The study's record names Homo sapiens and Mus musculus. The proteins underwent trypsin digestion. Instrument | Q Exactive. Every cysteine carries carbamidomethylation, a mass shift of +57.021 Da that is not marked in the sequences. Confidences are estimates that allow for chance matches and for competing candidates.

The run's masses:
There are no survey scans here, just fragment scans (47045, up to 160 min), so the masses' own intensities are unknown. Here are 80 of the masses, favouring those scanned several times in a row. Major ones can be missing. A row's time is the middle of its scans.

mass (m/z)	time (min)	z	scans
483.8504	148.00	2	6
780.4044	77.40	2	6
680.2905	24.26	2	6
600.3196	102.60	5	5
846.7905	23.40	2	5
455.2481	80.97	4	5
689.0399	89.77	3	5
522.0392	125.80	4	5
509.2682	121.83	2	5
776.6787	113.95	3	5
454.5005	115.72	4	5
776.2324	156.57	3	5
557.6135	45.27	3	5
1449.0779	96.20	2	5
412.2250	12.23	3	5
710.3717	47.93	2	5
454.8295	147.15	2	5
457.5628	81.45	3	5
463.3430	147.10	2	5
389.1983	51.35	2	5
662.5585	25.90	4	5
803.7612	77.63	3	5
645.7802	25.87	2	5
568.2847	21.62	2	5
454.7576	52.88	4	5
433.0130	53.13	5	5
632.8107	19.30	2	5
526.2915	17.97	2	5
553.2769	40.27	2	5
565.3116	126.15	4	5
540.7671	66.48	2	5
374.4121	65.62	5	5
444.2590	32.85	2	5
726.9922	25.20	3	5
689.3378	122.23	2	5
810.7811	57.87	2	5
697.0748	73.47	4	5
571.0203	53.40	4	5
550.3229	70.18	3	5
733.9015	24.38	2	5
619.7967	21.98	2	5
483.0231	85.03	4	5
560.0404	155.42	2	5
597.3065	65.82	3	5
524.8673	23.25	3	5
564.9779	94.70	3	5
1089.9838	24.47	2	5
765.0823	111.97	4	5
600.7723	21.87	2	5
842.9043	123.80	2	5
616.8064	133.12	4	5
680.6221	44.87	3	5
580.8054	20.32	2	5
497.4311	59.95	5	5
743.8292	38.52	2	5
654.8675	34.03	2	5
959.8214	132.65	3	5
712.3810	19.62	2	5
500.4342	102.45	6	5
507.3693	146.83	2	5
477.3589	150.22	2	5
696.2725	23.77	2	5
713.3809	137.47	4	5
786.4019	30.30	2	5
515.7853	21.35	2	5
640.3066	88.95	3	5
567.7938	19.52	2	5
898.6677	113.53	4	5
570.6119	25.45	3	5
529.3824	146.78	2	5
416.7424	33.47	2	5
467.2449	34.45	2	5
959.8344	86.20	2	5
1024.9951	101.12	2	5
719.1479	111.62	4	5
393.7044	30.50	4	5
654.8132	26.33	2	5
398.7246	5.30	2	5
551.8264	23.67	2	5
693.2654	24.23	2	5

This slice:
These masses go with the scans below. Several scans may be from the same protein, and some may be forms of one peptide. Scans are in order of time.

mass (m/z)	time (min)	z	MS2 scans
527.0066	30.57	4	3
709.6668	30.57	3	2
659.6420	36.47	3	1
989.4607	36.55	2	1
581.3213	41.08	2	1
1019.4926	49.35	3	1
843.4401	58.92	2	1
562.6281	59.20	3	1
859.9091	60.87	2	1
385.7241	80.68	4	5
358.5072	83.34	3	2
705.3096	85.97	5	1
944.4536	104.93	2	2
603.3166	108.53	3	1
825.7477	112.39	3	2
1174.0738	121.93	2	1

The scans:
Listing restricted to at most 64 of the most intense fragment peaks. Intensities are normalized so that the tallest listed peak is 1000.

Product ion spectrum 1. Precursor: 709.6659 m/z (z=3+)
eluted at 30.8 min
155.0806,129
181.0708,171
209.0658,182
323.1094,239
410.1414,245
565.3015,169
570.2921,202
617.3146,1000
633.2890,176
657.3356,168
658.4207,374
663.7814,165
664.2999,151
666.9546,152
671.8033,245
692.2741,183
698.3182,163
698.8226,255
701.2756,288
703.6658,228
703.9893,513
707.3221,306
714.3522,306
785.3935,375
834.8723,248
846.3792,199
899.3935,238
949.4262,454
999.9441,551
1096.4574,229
Top candidate: KTTQSGQMSGEGKAGPPGGSSR + a sodium ion in place of a proton (+21.982 Da) (site open)
Chance of being right: 40%
What each peak is: int GP = 155.0806, y14^2+ = 633.2890, y7 = 657.3356, b13^2+ = 671.8033, b14-18^2+ = 698.3182, y15^2+ = 698.8226, prec-18^3+ = 703.6658, prec-17^3+ = 703.9893, b14^2+ = 707.3221, y8 = 714.3522, y9 = 785.3935, y18^2+ = 834.8723, b9 = 949.4262, y21^2+ = 999.9441

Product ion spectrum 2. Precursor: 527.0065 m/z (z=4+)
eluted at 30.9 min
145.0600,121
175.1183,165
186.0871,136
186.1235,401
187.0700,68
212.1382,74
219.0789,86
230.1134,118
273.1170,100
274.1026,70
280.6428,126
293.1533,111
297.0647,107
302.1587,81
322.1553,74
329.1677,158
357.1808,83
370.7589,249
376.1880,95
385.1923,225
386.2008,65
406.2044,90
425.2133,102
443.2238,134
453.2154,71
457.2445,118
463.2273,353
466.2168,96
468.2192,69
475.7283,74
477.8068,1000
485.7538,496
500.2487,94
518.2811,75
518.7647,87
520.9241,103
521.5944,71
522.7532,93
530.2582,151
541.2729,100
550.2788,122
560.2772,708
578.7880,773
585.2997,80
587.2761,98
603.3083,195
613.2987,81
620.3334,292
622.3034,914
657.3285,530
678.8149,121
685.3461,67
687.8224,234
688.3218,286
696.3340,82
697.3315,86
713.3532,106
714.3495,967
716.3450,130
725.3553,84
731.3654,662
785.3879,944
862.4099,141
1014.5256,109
Top candidate: KTTQSGQMSGEGKAGPPGGSSR
Chance of being right: 99%
What each peak is: int SG = 145.0600, y1 = 175.1183, int GQ = 186.0871, int GK = 186.1235, int GE = 187.0700, b2-18 = 212.1382, int MS = 219.0789, int TQ = 230.1134, int QSG = 273.1170, int SGE = 274.1026, y6^2+ = 280.6428, b6-18^2+ = 293.1533, b6^2+ = 302.1587, y7^2+ = 329.1677, b7-18^2+ = 357.1808, int EGKA = 386.2008, y4 = 406.2044, y10^2+ = 457.2445, y5 = 463.2273, b9-18^2+ = 466.2168, y11^2+ = 485.7538, prec-17^4+ = 522.7532, y12-18^2+ = 541.2729, y12^2+ = 550.2788, y6 = 560.2772, y13^2+ = 578.7880, b6-18 = 585.2997, b6 = 603.3083, y14-18^2+ = 613.2987, y14^2+ = 622.3034, y7 = 657.3285, y15-18^2+ = 678.8149, y15^2+ = 687.8224, y15^2+ 13C = 688.3218, b14^2+ = 696.3340, y8-17 = 697.3315, b7-18 = 713.3532, y8 = 714.3495, b7 = 731.3654, y9 = 785.3879, b8 = 862.4099

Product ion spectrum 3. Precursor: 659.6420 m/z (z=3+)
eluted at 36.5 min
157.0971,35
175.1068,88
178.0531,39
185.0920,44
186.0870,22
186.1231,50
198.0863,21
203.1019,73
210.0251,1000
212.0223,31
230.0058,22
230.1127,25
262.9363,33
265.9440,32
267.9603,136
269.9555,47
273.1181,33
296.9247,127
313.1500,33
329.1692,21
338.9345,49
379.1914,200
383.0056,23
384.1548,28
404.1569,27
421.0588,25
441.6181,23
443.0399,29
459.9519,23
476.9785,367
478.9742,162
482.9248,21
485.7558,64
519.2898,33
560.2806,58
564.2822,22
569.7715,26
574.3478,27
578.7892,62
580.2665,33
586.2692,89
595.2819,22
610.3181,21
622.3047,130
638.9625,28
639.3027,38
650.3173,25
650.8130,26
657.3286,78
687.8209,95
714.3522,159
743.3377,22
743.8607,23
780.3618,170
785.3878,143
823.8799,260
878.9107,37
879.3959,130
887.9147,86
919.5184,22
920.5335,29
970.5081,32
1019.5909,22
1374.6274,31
Against scan 2, the neutral mass is about 128.09 Da lighter. Recurring here: scan 2's y7, y7^2+, y8, y9, y11^2+, y13^2+, y14^2+ and y15^2+.
Top candidate: TTQSGQMSGEGKAGPPGGSSR
Chance of being right: 99%
What each peak is: a2 = 175.1068, b2-18 = 185.0920, b2 = 203.1019, int QSG = 273.1181, b3-18 = 313.1500, y7^2+ = 329.1692, int SGQM = 404.1569, y11^2+ = 485.7558, y6 = 560.2806, y13^2+ = 578.7892, y14^2+ = 622.3047, y7 = 657.3286, y15^2+ = 687.8209, y8 = 714.3522, y16-17^2+ = 743.3377, y17^2+ = 780.3618, y9 = 785.3878, y18^2+ = 823.8799, y19-18^2+ = 878.9107, y19-17^2+ = 879.3959, y19^2+ = 887.9147, y11 = 970.5081, y15 = 1374.6274

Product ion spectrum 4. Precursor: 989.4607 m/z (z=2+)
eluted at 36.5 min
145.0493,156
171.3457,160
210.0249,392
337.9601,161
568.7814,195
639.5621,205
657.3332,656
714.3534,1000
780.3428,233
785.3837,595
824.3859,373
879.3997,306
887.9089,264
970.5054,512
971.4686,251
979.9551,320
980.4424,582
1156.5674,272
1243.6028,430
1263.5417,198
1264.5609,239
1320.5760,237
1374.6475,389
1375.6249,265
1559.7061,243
Top candidate: TTQSGQMSGEGKAGPPGGSSR via the M+1 peak
Chance of being right: 90%
What each peak is: y7 = 657.3332, y8 = 714.3534, y9 = 785.3837, y19-17^2+ = 879.3997, y19^2+ = 887.9089, y11 = 970.5054, prec-18^2+ = 979.9551, prec-17^2+ = 980.4424, y13 = 1156.5674, y14 = 1243.6028, b13 = 1263.5417, b14 = 1320.5760, y15 = 1374.6475, y17 = 1559.7061

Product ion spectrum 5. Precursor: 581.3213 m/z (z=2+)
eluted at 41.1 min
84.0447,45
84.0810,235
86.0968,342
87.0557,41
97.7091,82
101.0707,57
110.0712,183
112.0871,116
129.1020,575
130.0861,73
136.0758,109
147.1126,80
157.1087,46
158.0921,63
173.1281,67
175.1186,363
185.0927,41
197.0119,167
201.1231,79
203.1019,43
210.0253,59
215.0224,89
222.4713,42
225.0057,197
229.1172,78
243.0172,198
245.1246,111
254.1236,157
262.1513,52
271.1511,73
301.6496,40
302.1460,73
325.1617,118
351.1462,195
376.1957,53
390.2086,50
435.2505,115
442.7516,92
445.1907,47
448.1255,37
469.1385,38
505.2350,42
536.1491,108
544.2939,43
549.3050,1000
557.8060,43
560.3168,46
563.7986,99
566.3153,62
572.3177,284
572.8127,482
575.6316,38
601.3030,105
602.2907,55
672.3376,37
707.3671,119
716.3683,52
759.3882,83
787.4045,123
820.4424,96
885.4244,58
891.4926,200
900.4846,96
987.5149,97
Top candidate: NRAISSSAISR
Chance of being right: 99%
What each peak is: imm L/I = 86.0968, a1 = 87.0557, imm R-17 = 112.0871, y1-18 = 157.1087, y1-17 = 158.0921, y1 = 175.1186, y2-17 = 245.1246, b2-17 = 254.1236, y2 = 262.1513, b2 = 271.1511, b3-17 = 325.1617, prec-18^2+ = 572.3177, prec-17^2+ = 572.8127, y7 = 707.3671, b7 = 716.3683, b8 = 787.4045, y8 = 820.4424, y9 = 891.4926, b9 = 900.4846, b10 = 987.5149

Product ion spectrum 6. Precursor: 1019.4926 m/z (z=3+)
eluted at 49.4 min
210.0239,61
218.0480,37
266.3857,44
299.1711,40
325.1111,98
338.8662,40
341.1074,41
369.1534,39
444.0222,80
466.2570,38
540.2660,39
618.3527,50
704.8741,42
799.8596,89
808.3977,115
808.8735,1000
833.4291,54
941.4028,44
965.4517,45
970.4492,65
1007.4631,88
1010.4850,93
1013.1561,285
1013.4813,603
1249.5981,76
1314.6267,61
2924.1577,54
Top candidate: not identified

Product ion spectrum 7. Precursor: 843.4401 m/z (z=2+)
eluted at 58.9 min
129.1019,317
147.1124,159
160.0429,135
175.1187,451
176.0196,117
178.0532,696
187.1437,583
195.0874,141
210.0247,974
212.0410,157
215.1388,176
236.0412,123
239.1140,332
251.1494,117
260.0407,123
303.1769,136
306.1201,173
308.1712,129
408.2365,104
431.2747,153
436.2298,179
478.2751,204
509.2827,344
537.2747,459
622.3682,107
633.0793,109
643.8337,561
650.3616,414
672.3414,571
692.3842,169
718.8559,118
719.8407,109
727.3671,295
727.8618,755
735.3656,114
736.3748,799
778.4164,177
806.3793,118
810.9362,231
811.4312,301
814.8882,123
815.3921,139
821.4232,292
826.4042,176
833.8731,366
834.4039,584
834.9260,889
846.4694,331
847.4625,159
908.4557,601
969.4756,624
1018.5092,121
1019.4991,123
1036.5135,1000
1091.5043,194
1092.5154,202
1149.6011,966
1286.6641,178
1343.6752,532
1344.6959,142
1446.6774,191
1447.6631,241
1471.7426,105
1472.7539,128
Top candidate: TIQGHLQSENFKQR
Chance of being right: 99%
What each peak is: y1 = 175.1187, a2 = 187.1437, int GH = 195.0874, b2 = 215.1388, int HL = 251.1494, y2 = 303.1769, int GHL = 308.1712, y3 = 431.2747, int IQGH = 436.2298, a5 = 509.2827, b5 = 537.2747, a6 = 622.3682, y10^2+ = 643.8337, b6 = 650.3616, y11^2+ = 672.3414, y5 = 692.3842, y12-18^2+ = 727.3671, y12-17^2+ = 727.8618, y12^2+ = 736.3748, b7 = 778.4164, y6 = 821.4232, prec-17^2+ = 834.9260, y7 = 908.4557, y8-18 = 1018.5092, y8-17 = 1019.4991, y8 = 1036.5135, b10-17 = 1091.5043, b10-17 13C = 1092.5154, y9 = 1149.6011, y10 = 1286.6641, y11 = 1343.6752, y12 = 1471.7426, y12 13C = 1472.7539

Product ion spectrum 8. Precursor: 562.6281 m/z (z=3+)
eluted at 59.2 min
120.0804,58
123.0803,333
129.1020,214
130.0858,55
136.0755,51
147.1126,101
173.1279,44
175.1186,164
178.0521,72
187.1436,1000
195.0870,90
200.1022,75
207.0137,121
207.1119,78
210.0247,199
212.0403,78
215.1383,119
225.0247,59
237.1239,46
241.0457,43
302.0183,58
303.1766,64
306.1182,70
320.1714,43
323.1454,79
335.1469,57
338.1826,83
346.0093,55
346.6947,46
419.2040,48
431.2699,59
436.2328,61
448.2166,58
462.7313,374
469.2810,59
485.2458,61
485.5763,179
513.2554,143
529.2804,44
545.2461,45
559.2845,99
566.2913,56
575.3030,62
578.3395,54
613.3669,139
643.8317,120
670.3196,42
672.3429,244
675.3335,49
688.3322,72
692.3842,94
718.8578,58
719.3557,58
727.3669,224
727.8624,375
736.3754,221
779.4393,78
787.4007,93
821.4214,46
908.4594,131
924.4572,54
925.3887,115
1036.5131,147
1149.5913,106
Same neutral mass as scan 7, at another charge and at about the same time. Shared peaks include scan 7's y5, y6, y7, y8, y9, y10^2+, y11^2+ and y12^2+.
Top candidate: TIQGHLQSENFKQR
Chance of being right: 99%
What each peak is: imm F = 120.0804, y1 = 175.1186, a2 = 187.1436, int GH = 195.0870, b2 = 215.1383, y2 = 303.1766, int QGH = 323.1454, y5-17^2+ = 338.1826, y5^2+ = 346.6947, y3 = 431.2699, int IQGH = 436.2328, y9^2+ = 575.3030, y4 = 578.3395, y10^2+ = 643.8317, y11^2+ = 672.3429, y5 = 692.3842, y12-18^2+ = 727.3669, y12-17^2+ = 727.8624, y12^2+ = 736.3754, y6 = 821.4214, y7 = 908.4594, y8 = 1036.5131, y9 = 1149.5913
Apparently also in the isolation window: VTHVEPWEK/2 at m/z 562.79, with y1 = 147.1126, y4 = 559.2845, b5 = 566.2913, y5 = 688.3322, y6 = 787.4007, y7 = 924.4572

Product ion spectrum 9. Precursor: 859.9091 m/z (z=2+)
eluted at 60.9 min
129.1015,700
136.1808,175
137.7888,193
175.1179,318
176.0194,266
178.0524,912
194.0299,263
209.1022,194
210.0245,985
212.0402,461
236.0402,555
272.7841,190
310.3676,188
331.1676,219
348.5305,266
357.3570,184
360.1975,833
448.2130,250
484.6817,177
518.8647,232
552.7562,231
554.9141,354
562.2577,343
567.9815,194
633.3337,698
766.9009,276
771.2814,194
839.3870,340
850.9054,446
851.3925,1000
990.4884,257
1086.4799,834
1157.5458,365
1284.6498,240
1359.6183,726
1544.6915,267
Top candidate: LSRFEPPQSDSDGQR
Chance of being right: 90%
What each peak is: y1 = 175.1179, y3 = 360.1975, y5 = 562.2577, b5 = 633.3337, prec-18^2+ = 850.9054, prec-17^2+ = 851.3925, y10 = 1086.4799, b10 = 1157.5458, b12 = 1359.6183, b14 = 1544.6915

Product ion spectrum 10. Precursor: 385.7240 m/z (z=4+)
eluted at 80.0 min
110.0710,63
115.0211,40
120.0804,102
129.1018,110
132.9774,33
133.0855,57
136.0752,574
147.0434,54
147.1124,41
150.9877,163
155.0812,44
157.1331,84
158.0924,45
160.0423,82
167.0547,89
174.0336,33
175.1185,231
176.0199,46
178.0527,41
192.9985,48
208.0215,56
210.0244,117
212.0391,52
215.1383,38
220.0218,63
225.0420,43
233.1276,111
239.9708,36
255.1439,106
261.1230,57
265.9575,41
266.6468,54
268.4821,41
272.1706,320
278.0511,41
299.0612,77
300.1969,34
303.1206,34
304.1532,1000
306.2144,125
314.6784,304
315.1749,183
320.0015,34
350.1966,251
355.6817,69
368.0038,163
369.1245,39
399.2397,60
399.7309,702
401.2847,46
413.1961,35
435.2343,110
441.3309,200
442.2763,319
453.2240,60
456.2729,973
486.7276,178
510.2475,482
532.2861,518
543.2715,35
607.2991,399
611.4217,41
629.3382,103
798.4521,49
Top candidate: ELLITDLLPDNRK
Chance of being right: 90%
What each peak is: y1-18 = 129.1018, y1 = 147.1124, a2 = 215.1383, y4^2+ = 266.6468, y5^2+ = 315.1749, y4 = 532.2861, y5 = 629.3382, b7 = 798.4521

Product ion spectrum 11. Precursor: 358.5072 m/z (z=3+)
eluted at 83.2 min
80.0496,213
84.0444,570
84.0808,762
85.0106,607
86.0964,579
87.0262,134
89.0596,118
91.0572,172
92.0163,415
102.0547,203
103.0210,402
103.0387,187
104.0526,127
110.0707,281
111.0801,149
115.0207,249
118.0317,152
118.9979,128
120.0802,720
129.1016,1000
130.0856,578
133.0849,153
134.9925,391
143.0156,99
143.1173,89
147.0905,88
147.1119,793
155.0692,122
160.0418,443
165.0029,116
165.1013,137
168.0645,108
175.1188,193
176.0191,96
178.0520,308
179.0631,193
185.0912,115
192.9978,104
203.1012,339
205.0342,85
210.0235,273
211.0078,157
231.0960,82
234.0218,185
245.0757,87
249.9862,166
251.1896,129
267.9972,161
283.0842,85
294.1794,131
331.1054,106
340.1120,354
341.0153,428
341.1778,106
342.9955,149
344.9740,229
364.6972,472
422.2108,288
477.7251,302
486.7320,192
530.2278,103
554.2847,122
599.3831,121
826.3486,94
Top candidate: TEDFRMFK
Chance of being right: 99%
What each peak is: imm E-18 = 84.0444, imm K-17 = 84.0808, imm E = 102.0547, imm M = 104.0526, imm F = 120.0802, y1-18 = 129.1016, y1-17 = 130.0856, y1 = 147.1119, a2 = 203.1012, b2 = 231.0960, y2 = 294.1794, y5^2+ = 364.6972, y6^2+ = 422.2108, y7-18^2+ = 477.7251, y7^2+ = 486.7320

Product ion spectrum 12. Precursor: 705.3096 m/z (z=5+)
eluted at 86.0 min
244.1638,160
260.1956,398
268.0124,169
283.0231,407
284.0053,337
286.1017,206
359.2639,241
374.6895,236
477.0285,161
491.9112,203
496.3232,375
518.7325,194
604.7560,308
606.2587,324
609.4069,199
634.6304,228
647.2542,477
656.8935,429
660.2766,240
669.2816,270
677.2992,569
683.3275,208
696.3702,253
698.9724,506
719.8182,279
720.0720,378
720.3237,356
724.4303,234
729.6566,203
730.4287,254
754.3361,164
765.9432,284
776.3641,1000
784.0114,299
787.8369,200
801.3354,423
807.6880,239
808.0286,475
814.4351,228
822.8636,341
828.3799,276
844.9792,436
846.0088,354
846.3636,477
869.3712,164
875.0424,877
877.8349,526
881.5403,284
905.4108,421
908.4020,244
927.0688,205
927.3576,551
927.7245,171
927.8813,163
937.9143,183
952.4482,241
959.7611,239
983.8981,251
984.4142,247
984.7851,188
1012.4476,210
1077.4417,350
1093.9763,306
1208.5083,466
Top candidate: CVICGGPGVSDAYYCKECTIQEKDRDGCPK
Chance of being right: 90%
What each peak is: y2 = 244.1638, b6 = 647.2542, y17^3+ = 729.6566, y18^3+ = 784.0114, b8 = 801.3354, y19^3+ = 807.6880, y19^3+ 13C = 808.0286, y21^3+ = 875.0424, y23^3+ = 927.0688, y16^2+ = 1012.4476, y17^2+ = 1093.9763

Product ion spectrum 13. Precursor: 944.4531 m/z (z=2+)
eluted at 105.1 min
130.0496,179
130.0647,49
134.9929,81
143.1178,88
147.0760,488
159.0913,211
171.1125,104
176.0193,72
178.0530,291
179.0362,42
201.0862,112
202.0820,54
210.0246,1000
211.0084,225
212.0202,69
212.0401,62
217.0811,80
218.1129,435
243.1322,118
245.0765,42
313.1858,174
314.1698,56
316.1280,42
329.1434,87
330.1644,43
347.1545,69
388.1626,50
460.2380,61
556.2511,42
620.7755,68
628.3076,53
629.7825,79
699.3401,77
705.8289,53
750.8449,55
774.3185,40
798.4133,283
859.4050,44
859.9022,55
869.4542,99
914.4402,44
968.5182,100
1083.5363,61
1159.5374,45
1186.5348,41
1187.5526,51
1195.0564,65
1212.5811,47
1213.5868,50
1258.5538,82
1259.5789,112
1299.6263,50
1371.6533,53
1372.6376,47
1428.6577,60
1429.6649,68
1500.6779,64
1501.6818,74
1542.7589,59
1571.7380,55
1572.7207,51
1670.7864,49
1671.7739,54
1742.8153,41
Top candidate: VAPSKWEAVDESELEAQ
Chance of being right: 99%
What each peak is: y1-17 = 130.0496, a2 = 143.1178, y1 = 147.0760, imm W = 159.0913, b2 = 171.1125, y2-17 = 201.0862, y2 = 218.1129, int PSK = 313.1858, int LEA = 314.1698, y3-18 = 329.1434, int SEL = 330.1644, y3 = 347.1545, y4 = 460.2380, int PSKWE = 628.3076, int PSKWEA = 699.3401, b13-18^2+ = 705.8289, b7 = 798.4133, y15^2+ = 859.4050, y15^2+ 13C = 859.9022, b8 = 869.4542, b9 = 968.5182, b10 = 1083.5363, b11 = 1212.5811, b11 13C = 1213.5868, b12 = 1299.6263, b13 = 1428.6577, b13 13C = 1429.6649, b15 = 1670.7864

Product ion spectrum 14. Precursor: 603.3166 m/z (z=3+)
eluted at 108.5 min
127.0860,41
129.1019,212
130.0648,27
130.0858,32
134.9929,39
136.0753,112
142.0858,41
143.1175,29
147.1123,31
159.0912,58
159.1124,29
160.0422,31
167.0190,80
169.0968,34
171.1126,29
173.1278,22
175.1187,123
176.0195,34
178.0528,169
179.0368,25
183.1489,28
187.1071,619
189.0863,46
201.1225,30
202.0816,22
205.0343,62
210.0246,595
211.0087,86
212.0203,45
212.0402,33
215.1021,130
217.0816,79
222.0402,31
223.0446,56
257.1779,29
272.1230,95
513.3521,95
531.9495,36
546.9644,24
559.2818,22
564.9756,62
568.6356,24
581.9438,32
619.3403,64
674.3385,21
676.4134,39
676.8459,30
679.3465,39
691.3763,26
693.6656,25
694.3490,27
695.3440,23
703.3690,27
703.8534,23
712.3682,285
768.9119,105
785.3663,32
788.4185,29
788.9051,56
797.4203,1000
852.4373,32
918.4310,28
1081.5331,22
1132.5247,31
Top candidate: DVGLADRFEEYPKLR
Chance of being right: 99%
What each peak is: imm Y = 136.0753, int GL-28 = 143.1175, int GL = 171.1126, y1 = 175.1187, a2 = 187.1071, b2 = 215.1021, y4^2+ = 257.1779, b3 = 272.1230, y4 = 513.3521, y13^3+ = 531.9495, y14^3+ = 564.9756, y9^2+ = 619.3403, y5 = 676.4134, y10^2+ = 676.8459, y11-18^2+ = 703.3690, y11-17^2+ = 703.8534, y11^2+ = 712.3682, y12^2+ = 768.9119, y13-17^2+ = 788.9051, y13^2+ = 797.4203, b10 = 1132.5247

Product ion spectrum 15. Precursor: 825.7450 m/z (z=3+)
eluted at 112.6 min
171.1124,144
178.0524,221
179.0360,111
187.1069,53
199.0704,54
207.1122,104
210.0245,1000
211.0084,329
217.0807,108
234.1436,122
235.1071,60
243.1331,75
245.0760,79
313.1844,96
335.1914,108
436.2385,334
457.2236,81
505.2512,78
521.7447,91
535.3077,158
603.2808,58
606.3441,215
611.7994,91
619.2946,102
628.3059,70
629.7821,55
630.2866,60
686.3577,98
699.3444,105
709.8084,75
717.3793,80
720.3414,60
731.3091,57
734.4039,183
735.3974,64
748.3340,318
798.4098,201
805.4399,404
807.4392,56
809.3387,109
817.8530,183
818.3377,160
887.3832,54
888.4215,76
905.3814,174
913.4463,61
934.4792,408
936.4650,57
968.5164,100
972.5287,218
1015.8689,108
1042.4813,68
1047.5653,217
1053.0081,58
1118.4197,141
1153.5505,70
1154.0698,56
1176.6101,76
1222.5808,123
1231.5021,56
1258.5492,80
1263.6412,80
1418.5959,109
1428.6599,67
Relative to scan 13, the neutral mass is about 587.32 Da heavier. Recurring here: that scan's b2, b7, b9 and b13. Moved by the same mass: scan 13's y1 to 734.4039 (y7 here), y2 to 805.4399 (y8 here), y3 to 934.4792 (y9 here), y4 to 1047.5653 (y10 here).
Top candidate: VAPSKWEAVDESELEAQAVTTSK
Chance of being right: 99%
What each peak is: b2 = 171.1124, y2 = 234.1436, int PSK = 313.1844, y3 = 335.1914, y4 = 436.2385, y5 = 535.3077, y6 = 606.3441, int PSKWE = 628.3059, int PSKWEA = 699.3444, y7-17 = 717.3793, y7 = 734.4039, b7 = 798.4098, y8 = 805.4399, y9 = 934.4792, b9 = 968.5164, y10 = 1047.5653, y11 = 1176.6101, y12 = 1263.6412, b13 = 1428.6599

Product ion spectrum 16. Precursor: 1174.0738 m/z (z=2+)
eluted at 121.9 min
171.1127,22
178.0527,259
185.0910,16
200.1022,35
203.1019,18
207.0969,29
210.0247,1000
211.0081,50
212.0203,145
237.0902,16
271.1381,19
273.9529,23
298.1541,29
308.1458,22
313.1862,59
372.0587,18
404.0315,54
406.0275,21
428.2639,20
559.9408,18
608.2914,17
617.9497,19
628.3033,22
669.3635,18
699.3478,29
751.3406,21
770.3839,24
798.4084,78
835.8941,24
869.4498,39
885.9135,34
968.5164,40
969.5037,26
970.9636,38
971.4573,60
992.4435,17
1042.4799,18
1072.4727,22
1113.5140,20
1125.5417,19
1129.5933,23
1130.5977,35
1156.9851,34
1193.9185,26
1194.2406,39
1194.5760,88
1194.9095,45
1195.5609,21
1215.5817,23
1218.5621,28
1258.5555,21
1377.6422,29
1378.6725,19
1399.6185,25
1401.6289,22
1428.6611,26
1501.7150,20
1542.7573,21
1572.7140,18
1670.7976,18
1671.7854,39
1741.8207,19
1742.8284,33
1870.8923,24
Against scan 15, the neutral mass is about 128.08 Da lighter. Shared peaks include that scan's b2, b7, b9 and b13.
Top candidate: VAPSKWEAVDESELEAQAVTTS
Chance of being right: 99%
What each peak is: b2 = 171.1127, y2 = 207.0969, y3 = 308.1458, b6 = 669.3635, b7 = 798.4084, b15^2+ = 835.8941, b8 = 869.4498, b9 = 968.5164, b18^2+ = 970.9636, b18^2+ 13C = 971.4573, b11-18 = 1194.5760, b11-17 = 1195.5609, b13 = 1428.6611, b15 = 1670.7976, b16 = 1741.8207, b16 13C = 1742.8284

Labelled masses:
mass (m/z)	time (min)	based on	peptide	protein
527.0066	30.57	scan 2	KTTQSGQMSGEGKAGPPGGSSR	CPSF6
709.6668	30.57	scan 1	KTTQSGQMSGEGKAGPPGGSSR with a sodium ion in place of a proton (+21.982 Da); the site is not settled (only a guess)	CPSF6, if the peptide is right
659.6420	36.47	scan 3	TTQSGQMSGEGKAGPPGGSSR	CPSF6
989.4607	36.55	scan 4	TTQSGQMSGEGKAGPPGGSSR via the M+1 peak	CPSF6
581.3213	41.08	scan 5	NRAISSSAISR	CPSF6
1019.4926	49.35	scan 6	unassigned	-
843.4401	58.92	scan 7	TIQGHLQSENFKQR	U2SURP
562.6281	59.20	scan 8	TIQGHLQSENFKQR	U2SURP
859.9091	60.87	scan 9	LSRFEPPQSDSDGQR	U2SURP
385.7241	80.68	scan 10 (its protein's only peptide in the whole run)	ELLITDLLPDNRK	CEBPZ (rests on one peptide)
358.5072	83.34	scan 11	TEDFRMFK	U2SURP
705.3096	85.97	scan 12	CVICGGPGVSDAYYCKECTIQEKDRDGCPK	PHF5A
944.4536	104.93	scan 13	VAPSKWEAVDESELEAQ	U2SURP
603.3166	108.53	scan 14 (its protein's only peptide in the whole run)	DVGLADRFEEYPKLR	METTL14 (rests on one peptide)
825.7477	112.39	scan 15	VAPSKWEAVDESELEAQAVTTSK	U2SURP
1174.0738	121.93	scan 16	VAPSKWEAVDESELEAQAVTTS	U2SURP

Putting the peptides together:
- Scans 2, 3, 4 and 5: 3 peptides of Cleavage and polyadenylation specificity factor subunit 6 (CPSF6, Q16630). These scans cover residues 173-194 and 421-431 of its 551 residues. Scan 1 may belong here too.
- Scans 7, 8, 9, 11, 13, 15 and 16: 6 peptides of U2 snRNP-associated SURP motif-containing protein (U2SURP, O15042). These scans cover residues 228-242, 491-498, 636-649 and 756-778 of its 1029 residues.